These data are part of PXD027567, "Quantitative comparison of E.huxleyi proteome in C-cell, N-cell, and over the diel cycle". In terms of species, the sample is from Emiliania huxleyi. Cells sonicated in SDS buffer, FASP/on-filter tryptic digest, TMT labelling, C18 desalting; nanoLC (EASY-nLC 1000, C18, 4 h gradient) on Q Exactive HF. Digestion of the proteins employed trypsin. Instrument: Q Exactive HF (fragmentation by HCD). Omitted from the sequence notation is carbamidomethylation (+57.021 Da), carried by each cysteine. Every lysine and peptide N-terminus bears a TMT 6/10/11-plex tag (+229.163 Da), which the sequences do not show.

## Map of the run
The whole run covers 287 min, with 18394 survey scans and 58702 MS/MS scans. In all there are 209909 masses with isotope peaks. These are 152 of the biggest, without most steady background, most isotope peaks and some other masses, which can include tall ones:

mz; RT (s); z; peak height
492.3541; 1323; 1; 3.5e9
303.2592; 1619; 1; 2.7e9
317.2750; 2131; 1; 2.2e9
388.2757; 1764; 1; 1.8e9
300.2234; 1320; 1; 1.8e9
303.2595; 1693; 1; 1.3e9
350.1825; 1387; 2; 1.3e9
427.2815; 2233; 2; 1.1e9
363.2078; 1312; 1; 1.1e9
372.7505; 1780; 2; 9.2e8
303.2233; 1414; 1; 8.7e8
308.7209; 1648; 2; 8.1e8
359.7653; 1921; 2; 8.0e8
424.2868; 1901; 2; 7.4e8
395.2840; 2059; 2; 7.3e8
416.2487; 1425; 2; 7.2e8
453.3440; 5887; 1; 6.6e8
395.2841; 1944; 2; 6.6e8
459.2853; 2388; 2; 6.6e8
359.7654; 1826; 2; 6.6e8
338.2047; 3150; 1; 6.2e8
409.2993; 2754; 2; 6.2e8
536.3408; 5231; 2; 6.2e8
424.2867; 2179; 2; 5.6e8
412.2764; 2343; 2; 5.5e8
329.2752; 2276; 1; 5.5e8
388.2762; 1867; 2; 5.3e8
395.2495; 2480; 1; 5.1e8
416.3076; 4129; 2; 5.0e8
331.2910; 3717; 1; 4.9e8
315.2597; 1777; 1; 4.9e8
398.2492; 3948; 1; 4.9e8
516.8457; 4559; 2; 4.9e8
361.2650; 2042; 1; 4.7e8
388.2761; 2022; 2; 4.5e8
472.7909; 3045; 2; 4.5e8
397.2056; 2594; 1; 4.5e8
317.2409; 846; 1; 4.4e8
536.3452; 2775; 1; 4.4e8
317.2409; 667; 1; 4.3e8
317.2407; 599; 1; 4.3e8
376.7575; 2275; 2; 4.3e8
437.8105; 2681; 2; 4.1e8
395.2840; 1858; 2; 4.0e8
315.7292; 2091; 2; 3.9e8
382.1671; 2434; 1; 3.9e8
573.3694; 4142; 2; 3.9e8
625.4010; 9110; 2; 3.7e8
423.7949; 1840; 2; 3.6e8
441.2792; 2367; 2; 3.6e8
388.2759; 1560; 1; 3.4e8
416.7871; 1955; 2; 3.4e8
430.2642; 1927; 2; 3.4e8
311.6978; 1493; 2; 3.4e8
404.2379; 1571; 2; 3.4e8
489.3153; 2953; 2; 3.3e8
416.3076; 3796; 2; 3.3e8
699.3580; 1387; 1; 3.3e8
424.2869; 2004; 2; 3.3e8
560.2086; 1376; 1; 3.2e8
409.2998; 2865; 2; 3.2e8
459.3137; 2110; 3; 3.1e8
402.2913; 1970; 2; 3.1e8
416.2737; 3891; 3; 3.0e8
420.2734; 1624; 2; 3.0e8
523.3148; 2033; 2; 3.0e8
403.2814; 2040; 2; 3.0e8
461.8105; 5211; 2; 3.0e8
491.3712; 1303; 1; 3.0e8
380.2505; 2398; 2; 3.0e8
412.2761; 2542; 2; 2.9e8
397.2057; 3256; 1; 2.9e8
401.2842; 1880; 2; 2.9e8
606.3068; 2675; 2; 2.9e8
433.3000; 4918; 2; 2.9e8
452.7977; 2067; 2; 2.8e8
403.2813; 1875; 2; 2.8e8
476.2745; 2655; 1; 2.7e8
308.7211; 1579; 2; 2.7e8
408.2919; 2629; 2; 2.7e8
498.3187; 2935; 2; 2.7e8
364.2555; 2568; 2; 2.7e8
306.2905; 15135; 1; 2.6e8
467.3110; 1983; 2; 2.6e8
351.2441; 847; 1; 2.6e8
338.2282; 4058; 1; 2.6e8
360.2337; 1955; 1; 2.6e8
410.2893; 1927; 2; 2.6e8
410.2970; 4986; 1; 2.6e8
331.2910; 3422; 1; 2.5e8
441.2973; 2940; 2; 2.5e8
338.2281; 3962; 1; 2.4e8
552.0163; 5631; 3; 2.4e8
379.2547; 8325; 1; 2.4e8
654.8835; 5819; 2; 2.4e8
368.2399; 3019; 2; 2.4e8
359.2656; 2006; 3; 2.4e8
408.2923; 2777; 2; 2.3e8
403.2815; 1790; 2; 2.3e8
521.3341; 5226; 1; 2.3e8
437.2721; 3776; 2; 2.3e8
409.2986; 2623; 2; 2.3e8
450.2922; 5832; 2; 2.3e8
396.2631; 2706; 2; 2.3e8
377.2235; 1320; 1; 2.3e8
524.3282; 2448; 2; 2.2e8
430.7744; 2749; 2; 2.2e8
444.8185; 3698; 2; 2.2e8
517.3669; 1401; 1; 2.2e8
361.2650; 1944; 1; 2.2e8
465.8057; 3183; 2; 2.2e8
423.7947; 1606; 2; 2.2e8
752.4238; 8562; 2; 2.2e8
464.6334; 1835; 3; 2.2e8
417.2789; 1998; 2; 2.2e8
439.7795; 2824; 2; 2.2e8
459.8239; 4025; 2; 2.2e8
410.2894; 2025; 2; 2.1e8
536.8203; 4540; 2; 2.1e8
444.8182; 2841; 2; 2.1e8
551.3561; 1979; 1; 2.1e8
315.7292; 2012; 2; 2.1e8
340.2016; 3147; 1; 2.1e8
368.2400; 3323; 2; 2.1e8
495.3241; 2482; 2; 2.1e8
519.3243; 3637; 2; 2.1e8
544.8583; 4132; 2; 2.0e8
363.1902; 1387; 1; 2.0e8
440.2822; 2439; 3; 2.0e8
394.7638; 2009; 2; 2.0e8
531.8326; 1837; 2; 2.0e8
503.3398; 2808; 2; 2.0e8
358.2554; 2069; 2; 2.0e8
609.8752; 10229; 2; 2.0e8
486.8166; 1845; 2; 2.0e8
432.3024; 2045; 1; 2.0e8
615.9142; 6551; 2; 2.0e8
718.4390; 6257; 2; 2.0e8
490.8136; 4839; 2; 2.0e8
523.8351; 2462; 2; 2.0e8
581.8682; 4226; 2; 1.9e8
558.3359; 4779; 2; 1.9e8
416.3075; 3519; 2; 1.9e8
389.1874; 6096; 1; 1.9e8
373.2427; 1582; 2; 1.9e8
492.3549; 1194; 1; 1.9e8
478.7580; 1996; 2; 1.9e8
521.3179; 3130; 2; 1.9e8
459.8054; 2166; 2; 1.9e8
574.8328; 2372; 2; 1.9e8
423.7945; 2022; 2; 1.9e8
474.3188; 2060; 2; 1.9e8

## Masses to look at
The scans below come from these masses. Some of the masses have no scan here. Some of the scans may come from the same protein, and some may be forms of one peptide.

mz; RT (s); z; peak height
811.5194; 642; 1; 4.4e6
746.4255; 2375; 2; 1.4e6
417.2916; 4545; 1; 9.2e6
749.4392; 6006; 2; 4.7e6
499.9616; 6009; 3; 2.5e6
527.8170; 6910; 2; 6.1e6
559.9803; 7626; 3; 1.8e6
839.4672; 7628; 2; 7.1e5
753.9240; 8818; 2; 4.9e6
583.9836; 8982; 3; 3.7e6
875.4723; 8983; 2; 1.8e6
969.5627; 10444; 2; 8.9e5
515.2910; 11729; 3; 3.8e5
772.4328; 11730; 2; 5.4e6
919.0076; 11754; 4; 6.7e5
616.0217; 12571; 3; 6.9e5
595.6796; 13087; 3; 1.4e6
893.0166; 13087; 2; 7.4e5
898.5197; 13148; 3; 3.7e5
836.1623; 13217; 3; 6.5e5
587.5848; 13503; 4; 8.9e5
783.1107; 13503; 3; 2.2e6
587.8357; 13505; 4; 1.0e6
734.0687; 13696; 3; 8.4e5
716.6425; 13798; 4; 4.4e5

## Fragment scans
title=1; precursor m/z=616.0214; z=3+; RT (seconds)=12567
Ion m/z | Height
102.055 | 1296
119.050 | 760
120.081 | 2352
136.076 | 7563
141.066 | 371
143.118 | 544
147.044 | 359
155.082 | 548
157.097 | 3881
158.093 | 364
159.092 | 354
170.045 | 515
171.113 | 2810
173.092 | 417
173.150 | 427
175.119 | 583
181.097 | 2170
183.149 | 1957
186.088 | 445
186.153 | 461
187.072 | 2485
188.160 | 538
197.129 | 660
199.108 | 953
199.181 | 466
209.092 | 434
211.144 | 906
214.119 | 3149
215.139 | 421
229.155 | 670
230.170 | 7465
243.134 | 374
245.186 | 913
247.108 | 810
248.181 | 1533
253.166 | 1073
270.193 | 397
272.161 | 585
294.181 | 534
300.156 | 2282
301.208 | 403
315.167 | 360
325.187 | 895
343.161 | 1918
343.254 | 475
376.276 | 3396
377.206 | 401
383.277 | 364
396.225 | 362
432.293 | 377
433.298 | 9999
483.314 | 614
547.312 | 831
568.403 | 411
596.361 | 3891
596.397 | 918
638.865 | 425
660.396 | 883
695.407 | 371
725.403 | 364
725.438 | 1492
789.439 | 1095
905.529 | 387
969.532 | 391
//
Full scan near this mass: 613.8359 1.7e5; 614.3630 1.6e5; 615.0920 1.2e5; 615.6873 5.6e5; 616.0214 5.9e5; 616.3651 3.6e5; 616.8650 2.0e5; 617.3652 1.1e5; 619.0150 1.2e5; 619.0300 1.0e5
Interpreted peaks: none made
Shortlist: none found

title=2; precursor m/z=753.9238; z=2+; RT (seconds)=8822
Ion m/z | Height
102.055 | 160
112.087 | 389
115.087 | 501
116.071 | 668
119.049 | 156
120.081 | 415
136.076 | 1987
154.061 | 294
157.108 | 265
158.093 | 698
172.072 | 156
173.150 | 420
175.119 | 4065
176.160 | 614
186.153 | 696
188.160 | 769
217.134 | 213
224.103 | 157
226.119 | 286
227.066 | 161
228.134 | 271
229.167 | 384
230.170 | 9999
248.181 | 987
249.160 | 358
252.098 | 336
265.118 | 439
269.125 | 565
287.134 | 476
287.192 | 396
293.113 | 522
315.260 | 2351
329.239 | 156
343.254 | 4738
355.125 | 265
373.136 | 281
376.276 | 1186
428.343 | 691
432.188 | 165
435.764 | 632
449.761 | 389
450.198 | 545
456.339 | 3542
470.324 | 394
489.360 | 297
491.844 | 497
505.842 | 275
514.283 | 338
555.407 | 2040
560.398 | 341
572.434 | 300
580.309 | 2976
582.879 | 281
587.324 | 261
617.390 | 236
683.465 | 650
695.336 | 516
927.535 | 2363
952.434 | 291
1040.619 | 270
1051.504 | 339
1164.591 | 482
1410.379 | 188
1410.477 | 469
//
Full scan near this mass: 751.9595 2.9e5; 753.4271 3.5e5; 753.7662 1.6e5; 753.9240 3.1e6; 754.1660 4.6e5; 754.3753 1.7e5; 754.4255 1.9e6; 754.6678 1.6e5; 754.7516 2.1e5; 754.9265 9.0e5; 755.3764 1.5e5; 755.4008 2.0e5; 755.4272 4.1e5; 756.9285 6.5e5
Interpreted peaks:
102.06	E immonium
112.09	R-17 immonium
136.08	Y immonium
157.11	y1-18
158.09	y1-17
175.12	y1
228.13	internal VQ
230.17	tag ion
265.12	internal YE-28
287.13	y2-17
293.11	internal YE
315.26	a1
343.25	b1
355.13	internal QED-18
373.14	internal QED
428.34	a2
450.20	y3-17
456.34	b2
555.41	b3
580.31	y4
683.47	b4
695.34	y5
927.54	b6
952.43	y7
1040.62	b7
1051.50	y8
1164.59	y9
Shortlist:
* LLVQEDIYER - 99%

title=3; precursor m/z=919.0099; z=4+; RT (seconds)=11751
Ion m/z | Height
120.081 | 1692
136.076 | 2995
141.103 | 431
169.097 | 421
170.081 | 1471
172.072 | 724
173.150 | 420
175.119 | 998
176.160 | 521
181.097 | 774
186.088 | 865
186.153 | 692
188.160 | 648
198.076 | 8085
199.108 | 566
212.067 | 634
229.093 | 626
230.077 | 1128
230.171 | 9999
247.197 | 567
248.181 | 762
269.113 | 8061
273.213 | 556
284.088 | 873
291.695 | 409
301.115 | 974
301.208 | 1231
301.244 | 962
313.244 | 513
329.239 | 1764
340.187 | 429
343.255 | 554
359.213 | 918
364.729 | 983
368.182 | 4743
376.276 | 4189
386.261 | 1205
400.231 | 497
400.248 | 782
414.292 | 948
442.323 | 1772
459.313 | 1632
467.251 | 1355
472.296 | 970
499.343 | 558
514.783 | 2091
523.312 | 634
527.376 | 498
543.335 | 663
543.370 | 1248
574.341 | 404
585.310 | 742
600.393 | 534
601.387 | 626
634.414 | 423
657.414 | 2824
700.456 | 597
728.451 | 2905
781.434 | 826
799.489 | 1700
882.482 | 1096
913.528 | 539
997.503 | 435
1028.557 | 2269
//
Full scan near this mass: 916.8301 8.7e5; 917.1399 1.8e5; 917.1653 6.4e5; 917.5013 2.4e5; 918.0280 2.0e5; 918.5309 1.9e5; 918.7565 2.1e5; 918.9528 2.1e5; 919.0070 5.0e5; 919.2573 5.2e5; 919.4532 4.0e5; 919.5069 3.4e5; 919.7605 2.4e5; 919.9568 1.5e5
Interpreted peaks:
136.08	Y immonium
186.09	internal GGA
229.09	internal NGG
230.17	tag ion
301.12	internal AND
301.24	a1
329.24	b1
368.18	y4-17^2
376.28	y1
442.32	b2
459.31	y2-64
523.31	y2
543.37	b3
574.34	y3-64
600.39	b4
634.41	internal YIK
657.41	b5
700.46	a6
728.45	b6
799.49	b7
913.53	b8
1028.56	b9
Shortlist:
* VLTGGAANDVVNGGYYIKPTILSGTNDM[Oxidation]K as its M+1 isotope - 80%
* VLTGGAANDVVN[Deamidated]GGYYIKPTILSGTNDM[Oxidation]K - 5%
Either deamidation, or the instrument picked a heavier isotope.

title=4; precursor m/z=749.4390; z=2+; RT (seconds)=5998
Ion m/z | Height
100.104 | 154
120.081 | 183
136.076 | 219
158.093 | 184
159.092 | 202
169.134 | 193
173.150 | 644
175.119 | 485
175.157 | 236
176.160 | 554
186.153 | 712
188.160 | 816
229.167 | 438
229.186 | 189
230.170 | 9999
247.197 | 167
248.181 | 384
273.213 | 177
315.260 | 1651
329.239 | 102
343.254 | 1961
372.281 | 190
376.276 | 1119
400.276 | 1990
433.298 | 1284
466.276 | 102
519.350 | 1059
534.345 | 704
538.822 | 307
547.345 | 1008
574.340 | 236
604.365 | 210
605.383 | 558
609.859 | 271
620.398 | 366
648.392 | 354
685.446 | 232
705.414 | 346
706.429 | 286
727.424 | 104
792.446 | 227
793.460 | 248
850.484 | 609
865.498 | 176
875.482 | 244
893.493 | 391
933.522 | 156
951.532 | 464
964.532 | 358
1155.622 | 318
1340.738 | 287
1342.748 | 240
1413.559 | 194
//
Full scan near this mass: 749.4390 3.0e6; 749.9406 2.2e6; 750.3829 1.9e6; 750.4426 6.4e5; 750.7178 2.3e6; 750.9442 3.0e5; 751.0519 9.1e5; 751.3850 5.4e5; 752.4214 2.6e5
Interpreted peaks:
120.08	F immonium
230.17	tag ion
315.26	a1
343.25	b1
372.28	a2
376.28	y1
400.28	b2
433.30	y2
519.35	a3
534.35	y3
547.35	b3
605.38	y4
620.40	a4
648.39	b4
705.41	b5
706.43	y5
792.45	b6
793.46	y6
850.48	y7
865.50	a7
875.48	b7-18
893.49	b7
933.52	y8-18
951.53	y8
964.53	b8
1155.62	y10
Shortlist:
* LGFTGSTATGK - 99%

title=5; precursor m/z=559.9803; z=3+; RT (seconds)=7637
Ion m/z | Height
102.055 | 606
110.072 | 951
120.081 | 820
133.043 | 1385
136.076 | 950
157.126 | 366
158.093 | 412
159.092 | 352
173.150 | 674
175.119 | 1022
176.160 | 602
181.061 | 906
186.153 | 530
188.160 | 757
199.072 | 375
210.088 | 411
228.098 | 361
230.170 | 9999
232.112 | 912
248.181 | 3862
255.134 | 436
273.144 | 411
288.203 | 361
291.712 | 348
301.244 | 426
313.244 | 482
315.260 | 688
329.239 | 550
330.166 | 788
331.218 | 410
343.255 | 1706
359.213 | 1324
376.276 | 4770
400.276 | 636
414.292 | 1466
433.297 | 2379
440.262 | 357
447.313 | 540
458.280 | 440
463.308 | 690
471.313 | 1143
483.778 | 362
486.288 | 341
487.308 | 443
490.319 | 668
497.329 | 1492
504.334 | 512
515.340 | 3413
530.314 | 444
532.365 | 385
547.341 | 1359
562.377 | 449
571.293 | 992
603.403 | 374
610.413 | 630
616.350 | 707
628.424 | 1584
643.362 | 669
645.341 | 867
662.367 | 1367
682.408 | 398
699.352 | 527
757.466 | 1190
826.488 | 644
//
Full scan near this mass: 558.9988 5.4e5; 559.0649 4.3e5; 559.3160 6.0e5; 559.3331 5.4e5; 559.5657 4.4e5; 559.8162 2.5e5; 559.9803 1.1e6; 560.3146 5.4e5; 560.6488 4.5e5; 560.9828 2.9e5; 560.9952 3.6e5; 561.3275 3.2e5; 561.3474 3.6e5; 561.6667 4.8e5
Interpreted peaks:
102.06	E immonium
133.04	C(cam) immonium
230.17	tag ion
315.26	a1
343.26	b1
376.28	y1
414.29	b2
433.30	y2
497.33	b3-18
515.34	b3
530.31	y3-17
547.34	y3
610.41	b4-18
628.42	b4
645.34	y4-17
662.37	y4
757.47	b5
Shortlist:
* LATIECVDNGK - 99%

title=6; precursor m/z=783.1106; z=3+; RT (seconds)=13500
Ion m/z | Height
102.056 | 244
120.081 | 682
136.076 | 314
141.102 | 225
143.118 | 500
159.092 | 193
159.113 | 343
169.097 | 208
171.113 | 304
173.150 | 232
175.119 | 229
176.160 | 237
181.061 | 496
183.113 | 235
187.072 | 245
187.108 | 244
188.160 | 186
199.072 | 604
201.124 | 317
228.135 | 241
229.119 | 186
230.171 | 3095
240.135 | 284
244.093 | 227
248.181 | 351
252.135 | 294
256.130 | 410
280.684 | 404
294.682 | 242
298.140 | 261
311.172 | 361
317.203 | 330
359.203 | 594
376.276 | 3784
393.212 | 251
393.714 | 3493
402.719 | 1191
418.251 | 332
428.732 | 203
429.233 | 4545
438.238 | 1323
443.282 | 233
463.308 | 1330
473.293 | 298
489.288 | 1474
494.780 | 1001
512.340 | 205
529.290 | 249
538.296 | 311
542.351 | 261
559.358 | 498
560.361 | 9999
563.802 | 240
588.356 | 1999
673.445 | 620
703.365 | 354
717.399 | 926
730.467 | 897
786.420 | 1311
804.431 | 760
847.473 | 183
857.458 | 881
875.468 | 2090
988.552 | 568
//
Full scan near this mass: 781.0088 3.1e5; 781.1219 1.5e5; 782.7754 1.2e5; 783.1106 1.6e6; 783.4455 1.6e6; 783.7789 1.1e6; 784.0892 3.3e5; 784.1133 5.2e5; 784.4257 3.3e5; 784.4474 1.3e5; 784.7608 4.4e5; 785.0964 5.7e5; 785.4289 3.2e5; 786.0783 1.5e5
Interpreted peaks:
102.06	E immonium
143.12	internal AV-28
159.11	internal SV-28
169.10	internal SV-18
171.11	internal AV
183.11	internal LS-18
187.07	internal AD
187.11	internal SV
201.12	internal LS
228.14	internal GLG
229.12	internal VE
230.17	tag ion
244.09	internal ADG
280.68	y3^2
317.20	b1
376.28	y1
418.25	b2
463.31	y2
489.29	b3
542.35	y3-18
560.36	y3
588.36	b4
673.45	y4
717.40	b5
730.47	y5
786.42	b6-18
804.43	b6
847.47	a7
857.46	b7-18
875.47	b7
988.55	b8
Shortlist:
* STAVESALSSVADGLGLPSK - 99%

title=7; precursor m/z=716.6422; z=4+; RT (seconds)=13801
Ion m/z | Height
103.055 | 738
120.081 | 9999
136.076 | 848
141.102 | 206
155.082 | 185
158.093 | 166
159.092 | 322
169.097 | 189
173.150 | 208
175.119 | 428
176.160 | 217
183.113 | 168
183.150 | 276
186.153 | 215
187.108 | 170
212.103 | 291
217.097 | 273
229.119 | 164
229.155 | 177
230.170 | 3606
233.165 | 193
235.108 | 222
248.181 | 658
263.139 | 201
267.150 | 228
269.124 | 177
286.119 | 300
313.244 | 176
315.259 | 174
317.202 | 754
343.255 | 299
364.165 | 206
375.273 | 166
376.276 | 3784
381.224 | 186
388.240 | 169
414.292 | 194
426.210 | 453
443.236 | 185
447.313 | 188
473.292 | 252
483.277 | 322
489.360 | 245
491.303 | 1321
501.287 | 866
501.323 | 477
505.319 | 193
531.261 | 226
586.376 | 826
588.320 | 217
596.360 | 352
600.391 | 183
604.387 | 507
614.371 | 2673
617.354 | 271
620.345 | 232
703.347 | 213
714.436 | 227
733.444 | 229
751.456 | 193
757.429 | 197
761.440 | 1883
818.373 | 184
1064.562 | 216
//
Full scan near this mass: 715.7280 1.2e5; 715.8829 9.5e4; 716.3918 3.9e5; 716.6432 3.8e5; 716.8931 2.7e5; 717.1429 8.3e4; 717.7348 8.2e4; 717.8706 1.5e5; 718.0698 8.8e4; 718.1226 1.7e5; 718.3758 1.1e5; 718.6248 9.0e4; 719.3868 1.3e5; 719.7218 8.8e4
Interpreted peaks:
120.08	F immonium
169.10	internal SV-18
187.11	internal SV
217.10	internal FS-18
229.12	internal LD
230.17	tag ion
235.11	internal FS
317.20	b1
376.28	y1
473.29	a3
483.28	b3-18
491.30	y2
501.29	b3
586.38	y3-18
588.32	internal DKD
596.36	b4-18
604.39	y3
614.37	b4
703.35	internal DKDD
733.44	y4-18
751.46	y4
761.44	b5
1064.56	b8-18
Shortlist:
* SPSLFFSSVLDKDDDFLDK as its M+1 isotope - 90%

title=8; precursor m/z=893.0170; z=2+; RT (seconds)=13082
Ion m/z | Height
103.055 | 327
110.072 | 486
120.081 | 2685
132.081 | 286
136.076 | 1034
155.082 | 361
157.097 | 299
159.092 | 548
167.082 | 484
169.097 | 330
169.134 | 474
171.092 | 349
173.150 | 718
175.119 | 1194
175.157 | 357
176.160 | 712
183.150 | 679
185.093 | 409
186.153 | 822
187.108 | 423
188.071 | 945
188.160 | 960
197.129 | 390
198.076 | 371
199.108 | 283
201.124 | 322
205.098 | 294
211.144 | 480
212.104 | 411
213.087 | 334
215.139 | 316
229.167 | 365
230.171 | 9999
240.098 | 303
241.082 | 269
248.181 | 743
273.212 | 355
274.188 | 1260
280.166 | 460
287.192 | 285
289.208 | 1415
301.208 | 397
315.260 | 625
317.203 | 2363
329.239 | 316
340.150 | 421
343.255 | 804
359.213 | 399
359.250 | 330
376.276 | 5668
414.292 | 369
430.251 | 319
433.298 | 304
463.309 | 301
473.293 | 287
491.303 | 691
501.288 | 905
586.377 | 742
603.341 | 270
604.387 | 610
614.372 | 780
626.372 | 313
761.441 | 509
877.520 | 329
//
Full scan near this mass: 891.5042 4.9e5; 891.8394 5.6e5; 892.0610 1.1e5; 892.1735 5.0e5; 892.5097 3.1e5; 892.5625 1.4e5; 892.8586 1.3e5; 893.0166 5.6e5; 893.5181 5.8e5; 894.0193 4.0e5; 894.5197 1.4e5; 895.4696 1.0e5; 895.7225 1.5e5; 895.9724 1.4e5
Interpreted peaks:
120.08	F immonium
230.17	tag ion
289.21	a1
317.20	b1
359.25	y1-17
376.28	y1
473.29	a3
491.30	y2
501.29	b3
586.38	y3-18
604.39	y3
614.37	b4
761.44	b5
877.52	y6
Shortlist:
* SPSLFFSSVLDK - 99%

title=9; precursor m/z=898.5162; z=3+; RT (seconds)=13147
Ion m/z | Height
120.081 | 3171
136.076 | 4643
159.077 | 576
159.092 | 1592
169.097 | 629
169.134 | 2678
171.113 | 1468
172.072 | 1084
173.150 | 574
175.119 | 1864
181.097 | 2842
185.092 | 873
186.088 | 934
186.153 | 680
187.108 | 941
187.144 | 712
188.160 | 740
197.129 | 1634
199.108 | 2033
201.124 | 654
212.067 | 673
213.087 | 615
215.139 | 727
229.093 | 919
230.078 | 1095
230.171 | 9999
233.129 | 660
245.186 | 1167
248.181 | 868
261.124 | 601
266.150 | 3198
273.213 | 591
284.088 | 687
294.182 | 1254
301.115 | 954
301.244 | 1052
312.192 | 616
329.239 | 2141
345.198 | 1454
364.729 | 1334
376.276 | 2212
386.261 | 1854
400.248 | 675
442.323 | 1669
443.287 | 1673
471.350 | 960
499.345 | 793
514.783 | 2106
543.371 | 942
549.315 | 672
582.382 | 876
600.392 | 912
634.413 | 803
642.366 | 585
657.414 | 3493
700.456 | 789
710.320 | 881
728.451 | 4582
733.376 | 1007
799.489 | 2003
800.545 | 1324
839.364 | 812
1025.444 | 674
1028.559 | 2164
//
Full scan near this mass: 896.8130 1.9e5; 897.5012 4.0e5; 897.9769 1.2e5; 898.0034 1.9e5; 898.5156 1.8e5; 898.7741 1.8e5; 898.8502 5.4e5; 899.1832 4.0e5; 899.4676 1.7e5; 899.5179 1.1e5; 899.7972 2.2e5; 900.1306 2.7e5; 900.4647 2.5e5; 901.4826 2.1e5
Interpreted peaks:
136.08	Y immonium
186.09	internal GGA
229.09	internal NGG
230.17	tag ion
245.19	y2
294.18	internal PTI-18
301.12	internal AND
301.24	a1
312.19	internal PTI
329.24	b1
442.32	b2
443.29	y4
543.37	b3
582.38	b4-18
600.39	b4
634.41	internal YIK
657.41	b5
700.46	a6
728.45	b6
799.49	b7
800.55	y5
1028.56	b9
Shortlist:
* VLTGGAANDVVNGGYYIKPTIL - 99%

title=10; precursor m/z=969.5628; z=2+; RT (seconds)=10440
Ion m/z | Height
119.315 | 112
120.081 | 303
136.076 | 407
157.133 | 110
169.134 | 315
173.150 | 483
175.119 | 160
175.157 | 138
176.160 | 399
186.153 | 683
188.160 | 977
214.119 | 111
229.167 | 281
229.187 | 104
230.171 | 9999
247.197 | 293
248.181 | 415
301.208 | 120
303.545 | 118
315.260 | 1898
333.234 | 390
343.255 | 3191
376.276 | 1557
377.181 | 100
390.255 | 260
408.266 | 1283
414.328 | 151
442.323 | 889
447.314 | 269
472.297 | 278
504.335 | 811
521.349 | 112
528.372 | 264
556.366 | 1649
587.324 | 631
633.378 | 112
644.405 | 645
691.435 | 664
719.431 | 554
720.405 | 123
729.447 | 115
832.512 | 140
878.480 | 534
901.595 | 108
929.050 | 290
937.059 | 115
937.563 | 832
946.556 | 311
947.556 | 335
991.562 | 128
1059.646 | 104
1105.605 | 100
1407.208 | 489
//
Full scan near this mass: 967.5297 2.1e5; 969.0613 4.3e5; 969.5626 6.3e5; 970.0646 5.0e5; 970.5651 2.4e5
Interpreted peaks:
136.08	Y immonium
230.17	tag ion
315.26	a1
343.26	b1
376.28	y1
377.18	internal VNY
414.33	a2
442.32	b2
447.31	y2
504.34	y3
528.37	a3
556.37	b3
633.38	y4
691.44	a4
719.43	b4
720.41	y5
832.51	b5
878.48	y7
946.56	b6
947.56	b6 isotope
991.56	y8
1059.65	b7
1105.61	y9
Shortlist:
* IVNYINLGTSEGAK as its M+1 isotope - 99%

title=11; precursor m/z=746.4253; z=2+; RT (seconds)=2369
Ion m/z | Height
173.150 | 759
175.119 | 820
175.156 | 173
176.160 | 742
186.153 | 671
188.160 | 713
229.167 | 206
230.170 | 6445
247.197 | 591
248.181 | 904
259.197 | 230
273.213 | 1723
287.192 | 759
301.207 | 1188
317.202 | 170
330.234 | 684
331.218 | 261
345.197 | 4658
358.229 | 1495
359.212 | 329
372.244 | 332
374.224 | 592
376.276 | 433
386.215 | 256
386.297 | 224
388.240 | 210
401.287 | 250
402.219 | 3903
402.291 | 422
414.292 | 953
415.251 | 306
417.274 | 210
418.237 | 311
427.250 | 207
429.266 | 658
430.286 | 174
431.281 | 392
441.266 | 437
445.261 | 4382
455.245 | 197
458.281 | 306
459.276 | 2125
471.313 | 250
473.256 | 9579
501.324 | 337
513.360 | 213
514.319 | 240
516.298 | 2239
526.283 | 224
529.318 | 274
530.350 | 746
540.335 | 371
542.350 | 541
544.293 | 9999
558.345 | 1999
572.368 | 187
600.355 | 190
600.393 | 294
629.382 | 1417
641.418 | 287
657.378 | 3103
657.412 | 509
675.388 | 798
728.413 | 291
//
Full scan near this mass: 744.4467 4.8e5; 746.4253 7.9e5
Interpreted peaks: none made
Shortlist: not identified

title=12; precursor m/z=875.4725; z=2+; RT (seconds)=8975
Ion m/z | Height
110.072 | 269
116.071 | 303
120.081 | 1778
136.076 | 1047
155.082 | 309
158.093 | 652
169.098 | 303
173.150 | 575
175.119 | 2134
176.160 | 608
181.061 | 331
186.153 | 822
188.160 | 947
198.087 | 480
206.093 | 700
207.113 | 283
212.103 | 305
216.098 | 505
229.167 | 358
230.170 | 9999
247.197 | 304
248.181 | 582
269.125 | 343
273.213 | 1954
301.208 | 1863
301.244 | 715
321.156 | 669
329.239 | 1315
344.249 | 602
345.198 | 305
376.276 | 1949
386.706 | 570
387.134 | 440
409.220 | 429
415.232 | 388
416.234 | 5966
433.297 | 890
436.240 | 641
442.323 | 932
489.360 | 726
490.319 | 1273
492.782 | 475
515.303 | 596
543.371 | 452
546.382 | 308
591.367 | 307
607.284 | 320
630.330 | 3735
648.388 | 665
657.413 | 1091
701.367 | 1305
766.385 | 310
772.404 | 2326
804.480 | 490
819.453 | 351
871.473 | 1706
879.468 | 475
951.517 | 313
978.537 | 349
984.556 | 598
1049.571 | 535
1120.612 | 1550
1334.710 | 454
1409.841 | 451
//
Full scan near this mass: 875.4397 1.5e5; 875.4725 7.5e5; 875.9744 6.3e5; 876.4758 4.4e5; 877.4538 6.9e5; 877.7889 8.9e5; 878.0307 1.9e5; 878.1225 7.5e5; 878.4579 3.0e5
Interpreted peaks:
136.08	Y immonium
158.09	y1-17
175.12	y1
198.09	internal NT-18
216.10	internal NT
230.17	tag ion
273.21	a1
301.21	b1
321.16	y2-17
409.22	y3
416.23	b2
515.30	b3
607.28	y5-17
630.33	b4
701.37	b5
766.39	y7
772.40	b6
871.47	b7
879.47	y8
978.54	y9
984.56	b8
1049.57	y10
1120.61	y11
1334.71	y13
Shortlist:
* ADVDAAVLAANTAYR - 99%

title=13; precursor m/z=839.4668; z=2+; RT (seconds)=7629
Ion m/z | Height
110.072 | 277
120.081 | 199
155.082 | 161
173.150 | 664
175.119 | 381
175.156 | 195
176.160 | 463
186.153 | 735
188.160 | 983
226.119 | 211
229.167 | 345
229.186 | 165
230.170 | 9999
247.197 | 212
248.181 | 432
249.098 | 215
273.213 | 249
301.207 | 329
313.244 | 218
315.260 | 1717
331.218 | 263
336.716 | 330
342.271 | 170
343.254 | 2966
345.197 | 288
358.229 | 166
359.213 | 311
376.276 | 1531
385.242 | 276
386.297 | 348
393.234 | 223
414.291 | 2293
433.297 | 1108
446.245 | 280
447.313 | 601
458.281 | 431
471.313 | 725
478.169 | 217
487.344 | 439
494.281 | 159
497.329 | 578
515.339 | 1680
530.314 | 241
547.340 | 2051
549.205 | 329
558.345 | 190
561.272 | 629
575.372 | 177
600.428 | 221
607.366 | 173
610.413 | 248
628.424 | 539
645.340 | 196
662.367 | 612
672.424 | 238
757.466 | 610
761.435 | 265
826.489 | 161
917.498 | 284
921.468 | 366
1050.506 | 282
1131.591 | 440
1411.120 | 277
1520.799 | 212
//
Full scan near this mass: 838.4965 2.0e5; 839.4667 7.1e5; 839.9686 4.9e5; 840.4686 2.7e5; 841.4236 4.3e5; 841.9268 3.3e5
The same neutral mass as scan 5, in a different charge state and at about the same time. The peaks in common include scan 5's b2, b3, b4, b5, y1, y2, y3 and y4.
Interpreted peaks:
230.17	tag ion
315.26	a1
343.25	b1
376.28	y1
386.30	a2
414.29	b2
433.30	y2
487.34	a3
497.33	b3-18
515.34	b3
530.31	y3-17
547.34	y3
600.43	a4
610.41	b4-18
628.42	b4
645.34	y4-17
662.37	y4
757.47	b5
761.44	y5
917.50	b6
921.47	y6
1050.51	y7
1131.59	b8
Shortlist:
* LATIECVDNGK - 99%

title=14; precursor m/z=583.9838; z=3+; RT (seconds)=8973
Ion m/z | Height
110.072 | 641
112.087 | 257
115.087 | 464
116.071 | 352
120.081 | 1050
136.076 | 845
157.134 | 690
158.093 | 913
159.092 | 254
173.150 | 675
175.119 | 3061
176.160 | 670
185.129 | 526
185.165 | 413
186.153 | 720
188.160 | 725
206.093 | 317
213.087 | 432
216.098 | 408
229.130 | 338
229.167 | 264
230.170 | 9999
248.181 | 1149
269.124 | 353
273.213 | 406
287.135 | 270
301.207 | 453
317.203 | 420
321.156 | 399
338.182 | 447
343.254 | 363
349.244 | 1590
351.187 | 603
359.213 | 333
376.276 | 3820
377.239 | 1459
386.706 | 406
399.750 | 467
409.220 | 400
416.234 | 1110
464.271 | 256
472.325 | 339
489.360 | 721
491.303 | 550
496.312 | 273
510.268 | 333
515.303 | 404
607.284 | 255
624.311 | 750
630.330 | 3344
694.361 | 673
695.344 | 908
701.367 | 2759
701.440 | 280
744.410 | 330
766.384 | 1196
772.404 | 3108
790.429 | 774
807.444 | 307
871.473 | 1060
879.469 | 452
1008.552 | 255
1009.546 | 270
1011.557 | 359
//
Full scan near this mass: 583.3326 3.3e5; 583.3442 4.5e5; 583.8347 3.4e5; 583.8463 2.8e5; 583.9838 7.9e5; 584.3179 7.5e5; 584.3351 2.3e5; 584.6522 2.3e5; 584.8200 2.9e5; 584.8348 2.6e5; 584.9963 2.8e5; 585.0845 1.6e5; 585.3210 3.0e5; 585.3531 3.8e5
The same neutral mass as scan 12, in a different charge state and at about the same time. Recurring here: that scan's b4, b5, b6, b7, y1, y3, y7 and y8.
Interpreted peaks:
112.09	R-17 immonium
136.08	Y immonium
158.09	y1-17
175.12	y1
230.17	tag ion
269.12	internal ANT-18
273.21	a1
287.14	internal ANT
301.21	b1
321.16	y2-17
338.18	y2
409.22	y3
416.23	b2
510.27	y4
515.30	b3
607.28	y5-17
624.31	y5
630.33	b4
695.34	y6
701.37	b5
744.41	a6
766.38	y7
772.40	b6
871.47	b7
879.47	y8
Shortlist:
* ADVDAAVLAANTAYR - 99%

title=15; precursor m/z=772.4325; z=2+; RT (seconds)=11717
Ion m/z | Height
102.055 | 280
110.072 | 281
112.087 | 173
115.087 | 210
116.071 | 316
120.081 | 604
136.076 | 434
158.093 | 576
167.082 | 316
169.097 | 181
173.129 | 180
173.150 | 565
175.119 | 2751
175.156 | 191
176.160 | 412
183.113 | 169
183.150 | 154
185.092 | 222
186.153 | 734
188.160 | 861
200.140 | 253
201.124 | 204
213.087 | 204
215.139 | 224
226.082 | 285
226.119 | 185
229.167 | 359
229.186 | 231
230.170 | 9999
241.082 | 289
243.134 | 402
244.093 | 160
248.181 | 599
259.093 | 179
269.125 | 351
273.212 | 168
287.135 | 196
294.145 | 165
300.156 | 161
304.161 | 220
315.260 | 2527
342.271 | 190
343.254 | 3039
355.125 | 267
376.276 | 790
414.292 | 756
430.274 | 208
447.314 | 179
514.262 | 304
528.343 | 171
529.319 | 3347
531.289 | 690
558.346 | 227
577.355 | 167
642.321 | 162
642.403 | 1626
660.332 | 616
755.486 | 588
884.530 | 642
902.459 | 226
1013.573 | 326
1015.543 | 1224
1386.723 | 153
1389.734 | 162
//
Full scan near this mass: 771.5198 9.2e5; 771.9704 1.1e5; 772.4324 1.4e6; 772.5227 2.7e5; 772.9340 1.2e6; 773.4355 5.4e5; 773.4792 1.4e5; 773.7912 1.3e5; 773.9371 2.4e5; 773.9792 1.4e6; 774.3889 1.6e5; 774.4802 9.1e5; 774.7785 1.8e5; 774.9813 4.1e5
Interpreted peaks:
102.06	E immonium
112.09	R-17 immonium
158.09	y1-17
175.12	y1
215.14	internal LE-28
226.08	internal EN-18
230.17	tag ion
241.08	internal EE-18
243.13	internal LE
244.09	internal EN
259.09	internal EE
287.14	y2-17
300.16	internal ADL
304.16	y2
315.26	a1
343.25	b1
414.29	b2
514.26	y4-17
529.32	b3
531.29	y4
642.32	y5-18
642.40	b4
660.33	y5
755.49	b5
884.53	b6
902.46	y7
1013.57	b7
1015.54	y8
Shortlist:
* IADLLEENLER - 99%

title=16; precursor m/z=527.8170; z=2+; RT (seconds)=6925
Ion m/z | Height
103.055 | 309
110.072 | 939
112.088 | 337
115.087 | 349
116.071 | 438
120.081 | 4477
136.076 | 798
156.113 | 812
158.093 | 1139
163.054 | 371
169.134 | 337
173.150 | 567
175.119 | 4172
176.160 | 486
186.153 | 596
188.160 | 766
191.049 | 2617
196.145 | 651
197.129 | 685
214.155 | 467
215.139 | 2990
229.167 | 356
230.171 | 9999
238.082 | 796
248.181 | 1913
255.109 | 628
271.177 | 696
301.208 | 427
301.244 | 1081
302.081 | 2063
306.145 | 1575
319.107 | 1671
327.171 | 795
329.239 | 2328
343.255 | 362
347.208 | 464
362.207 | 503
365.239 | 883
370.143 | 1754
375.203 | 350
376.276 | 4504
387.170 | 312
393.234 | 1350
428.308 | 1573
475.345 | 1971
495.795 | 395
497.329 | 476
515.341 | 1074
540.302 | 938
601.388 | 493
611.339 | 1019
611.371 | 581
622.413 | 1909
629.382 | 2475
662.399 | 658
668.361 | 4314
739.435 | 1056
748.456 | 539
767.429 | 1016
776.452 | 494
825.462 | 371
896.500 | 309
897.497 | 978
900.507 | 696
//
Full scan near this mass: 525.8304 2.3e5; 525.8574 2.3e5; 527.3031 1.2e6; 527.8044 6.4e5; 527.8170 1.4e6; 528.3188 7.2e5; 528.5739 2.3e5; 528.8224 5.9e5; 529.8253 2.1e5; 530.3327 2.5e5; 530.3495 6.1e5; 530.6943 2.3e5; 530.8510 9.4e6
Interpreted peaks:
112.09	R-17 immonium
120.08	F immonium
136.08	Y immonium
158.09	y1-17
175.12	y1
230.17	tag ion
271.18	y2-17
365.24	a1
375.20	internal FAGV
393.23	b1
540.30	b2
611.34	b3
662.40	y6
668.36	b4
739.44	a5
767.43	b5
Shortlist:
* YFAGVIR - 75%

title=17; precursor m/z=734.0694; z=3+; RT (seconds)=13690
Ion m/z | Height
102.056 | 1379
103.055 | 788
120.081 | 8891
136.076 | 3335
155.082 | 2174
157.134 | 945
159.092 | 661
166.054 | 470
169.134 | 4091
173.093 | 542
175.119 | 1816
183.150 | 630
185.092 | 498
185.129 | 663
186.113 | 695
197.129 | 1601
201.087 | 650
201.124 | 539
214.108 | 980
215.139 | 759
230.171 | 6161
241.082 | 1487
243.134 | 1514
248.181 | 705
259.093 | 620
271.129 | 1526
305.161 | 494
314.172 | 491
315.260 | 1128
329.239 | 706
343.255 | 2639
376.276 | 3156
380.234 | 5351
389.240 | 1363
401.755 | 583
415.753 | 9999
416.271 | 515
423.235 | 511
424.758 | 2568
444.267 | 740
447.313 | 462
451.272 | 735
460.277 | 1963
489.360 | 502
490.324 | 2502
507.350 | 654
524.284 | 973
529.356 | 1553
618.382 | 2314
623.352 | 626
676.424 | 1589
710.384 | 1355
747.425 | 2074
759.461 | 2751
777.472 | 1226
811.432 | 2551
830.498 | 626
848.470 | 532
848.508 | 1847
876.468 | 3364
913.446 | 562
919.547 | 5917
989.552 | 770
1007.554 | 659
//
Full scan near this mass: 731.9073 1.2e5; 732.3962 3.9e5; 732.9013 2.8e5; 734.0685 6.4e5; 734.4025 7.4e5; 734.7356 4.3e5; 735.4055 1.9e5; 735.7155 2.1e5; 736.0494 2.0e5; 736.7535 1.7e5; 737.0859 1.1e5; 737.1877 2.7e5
Interpreted peaks:
102.06	E immonium
120.08	F immonium
175.12	y1
230.17	tag ion
305.16	y2-17
315.26	a1
343.26	b1
423.24	y3
490.32	b2
524.28	y4
618.38	b3
623.35	y5
710.38	y6
747.43	b4
811.43	y7
848.47	a5
876.47	b5
989.55	b6
1007.55	y9
Shortlist:
* IFQEEIFGPVTSVTTFR - 99%

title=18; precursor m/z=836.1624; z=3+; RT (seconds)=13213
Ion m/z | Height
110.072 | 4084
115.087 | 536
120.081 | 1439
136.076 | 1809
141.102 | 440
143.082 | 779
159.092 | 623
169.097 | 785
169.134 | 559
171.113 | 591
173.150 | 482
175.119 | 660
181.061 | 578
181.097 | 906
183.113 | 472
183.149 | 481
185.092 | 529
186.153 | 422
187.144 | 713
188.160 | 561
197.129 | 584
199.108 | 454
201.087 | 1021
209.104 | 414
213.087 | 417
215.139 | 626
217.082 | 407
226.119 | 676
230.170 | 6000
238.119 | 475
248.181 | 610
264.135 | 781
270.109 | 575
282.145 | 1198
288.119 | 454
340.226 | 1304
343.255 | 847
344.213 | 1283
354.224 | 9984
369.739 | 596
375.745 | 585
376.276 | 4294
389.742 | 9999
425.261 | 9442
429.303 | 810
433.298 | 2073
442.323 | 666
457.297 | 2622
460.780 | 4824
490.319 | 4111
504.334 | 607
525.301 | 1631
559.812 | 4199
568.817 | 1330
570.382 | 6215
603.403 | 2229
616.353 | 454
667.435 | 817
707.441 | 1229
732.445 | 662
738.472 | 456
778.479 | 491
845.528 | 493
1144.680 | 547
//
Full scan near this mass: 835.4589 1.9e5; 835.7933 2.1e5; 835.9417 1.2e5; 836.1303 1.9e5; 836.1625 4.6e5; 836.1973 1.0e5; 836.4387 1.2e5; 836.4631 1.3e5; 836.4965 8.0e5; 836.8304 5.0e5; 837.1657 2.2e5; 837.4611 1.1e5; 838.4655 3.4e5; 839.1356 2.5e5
Interpreted peaks:
110.07	H immonium
115.09	internal AA-28
143.08	internal AA
171.11	internal LG
181.10	internal PT-18
187.14	internal TL-28
197.13	internal TL-18
199.11	internal PT
201.09	internal AE
209.10	internal HA
215.14	internal TL
217.08	internal ES
230.17	tag ion
270.11	internal AES-18
288.12	internal AES
344.21	b1
354.22	b4^2
376.28	y1
389.74	b5^2
425.26	b6^2
429.30	a2
433.30	y2
457.30	b2
460.78	b7^2
490.32	y3
525.30	b8^2
559.81	b9-18^2
568.82	b9^2
570.38	b3
603.40	y4
616.35	b10-18^2
707.44	b4
732.45	y5
778.48	b5
845.53	y6
1144.68	y9
Shortlist:
* NILHAAAESLIPTTLELGGK - 99%

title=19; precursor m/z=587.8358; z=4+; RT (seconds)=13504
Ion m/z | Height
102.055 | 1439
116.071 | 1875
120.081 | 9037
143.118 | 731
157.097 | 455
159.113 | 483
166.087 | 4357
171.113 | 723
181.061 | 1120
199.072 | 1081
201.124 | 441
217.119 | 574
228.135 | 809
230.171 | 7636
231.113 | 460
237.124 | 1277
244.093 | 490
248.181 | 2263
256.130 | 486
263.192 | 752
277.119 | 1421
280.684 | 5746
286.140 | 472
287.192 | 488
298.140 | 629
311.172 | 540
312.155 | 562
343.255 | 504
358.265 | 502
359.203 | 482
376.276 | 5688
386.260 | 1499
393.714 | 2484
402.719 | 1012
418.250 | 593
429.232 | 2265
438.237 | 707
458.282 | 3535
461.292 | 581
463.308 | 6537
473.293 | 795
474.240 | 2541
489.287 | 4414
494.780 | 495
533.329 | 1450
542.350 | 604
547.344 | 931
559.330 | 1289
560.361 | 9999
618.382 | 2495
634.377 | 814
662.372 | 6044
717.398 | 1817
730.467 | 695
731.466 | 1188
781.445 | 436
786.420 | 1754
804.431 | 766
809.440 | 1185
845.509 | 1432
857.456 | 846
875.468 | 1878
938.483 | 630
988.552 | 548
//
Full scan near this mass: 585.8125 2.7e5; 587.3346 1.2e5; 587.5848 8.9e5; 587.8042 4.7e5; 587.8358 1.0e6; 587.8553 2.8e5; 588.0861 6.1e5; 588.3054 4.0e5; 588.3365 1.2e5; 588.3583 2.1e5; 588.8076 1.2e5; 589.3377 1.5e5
Interpreted peaks:
102.06	E immonium
228.14	internal GLG
230.17	tag ion
244.09	internal ADG
280.68	y3^2
286.14	internal VAD
358.27	y1-18
376.28	y1
418.25	b2
461.29	a3
463.31	y2
489.29	b3
542.35	y3-18
560.36	y3
717.40	b5
730.47	y5
731.47	y5 isotope
786.42	b6-18
804.43	b6
857.46	b7-18
875.47	b7
988.55	b8
Shortlist:
* STAVESALSSVADGLGLPSK as its M+1 isotope - 99%

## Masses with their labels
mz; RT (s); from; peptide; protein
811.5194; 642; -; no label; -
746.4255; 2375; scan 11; no label; -
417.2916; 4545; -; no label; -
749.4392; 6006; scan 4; LGFTGSTATGK; ALDH10
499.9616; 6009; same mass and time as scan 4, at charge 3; LGFTGSTATGK; ALDH10
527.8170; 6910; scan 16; YFAGVIR (uncertain); ALDH10, if the peptide is right
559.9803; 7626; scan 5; LATIECVDNGK; ALDH10
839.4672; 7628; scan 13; LATIECVDNGK; ALDH10
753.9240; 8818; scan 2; LLVQEDIYER; ALDH10
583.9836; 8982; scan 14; ADVDAAVLAANTAYR; ALDH10
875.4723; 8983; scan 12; ADVDAAVLAANTAYR; ALDH10
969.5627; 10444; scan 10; IVNYINLGTSEGAK as its M+1 isotope; ALDH10
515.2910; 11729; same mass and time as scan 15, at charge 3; IADLLEENLER; ALDH10
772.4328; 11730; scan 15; IADLLEENLER; ALDH10
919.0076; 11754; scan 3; VLTGGAANDVVNGGYYIKPTILSGTNDM[Oxidation]K as its M+1 isotope (uncertain); ALDH10
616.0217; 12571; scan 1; no label; -
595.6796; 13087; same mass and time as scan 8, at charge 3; SPSLFFSSVLDK; ALDH10
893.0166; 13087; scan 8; SPSLFFSSVLDK; ALDH10
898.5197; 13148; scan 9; VLTGGAANDVVNGGYYIKPTIL; ALDH10
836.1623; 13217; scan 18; NILHAAAESLIPTTLELGGK; ALDH10
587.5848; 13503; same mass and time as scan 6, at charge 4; STAVESALSSVADGLGLPSK; ALDH10
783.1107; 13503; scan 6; STAVESALSSVADGLGLPSK; ALDH10
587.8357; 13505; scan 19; STAVESALSSVADGLGLPSK as its M+1 isotope; ALDH10
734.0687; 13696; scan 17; IFQEEIFGPVTSVTTFR; ALDH10
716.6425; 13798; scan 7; SPSLFFSSVLDKDDDFLDK as its M+1 isotope; ALDH10

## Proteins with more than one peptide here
- Scans 2, 3, 4, 5, 6, 7, 8, 9, 10, 12, 13, 14, 15, 17, 18 and 19: 13 peptides of Putative mitochondrial aldehyde dehydrogenase (ALDH10, R1EIW7). These scans cover residues 24-43, 81-95, 113-134, 262-311, 333-342 and 378-437 of its 529 residues. Scan 16 may belong here too.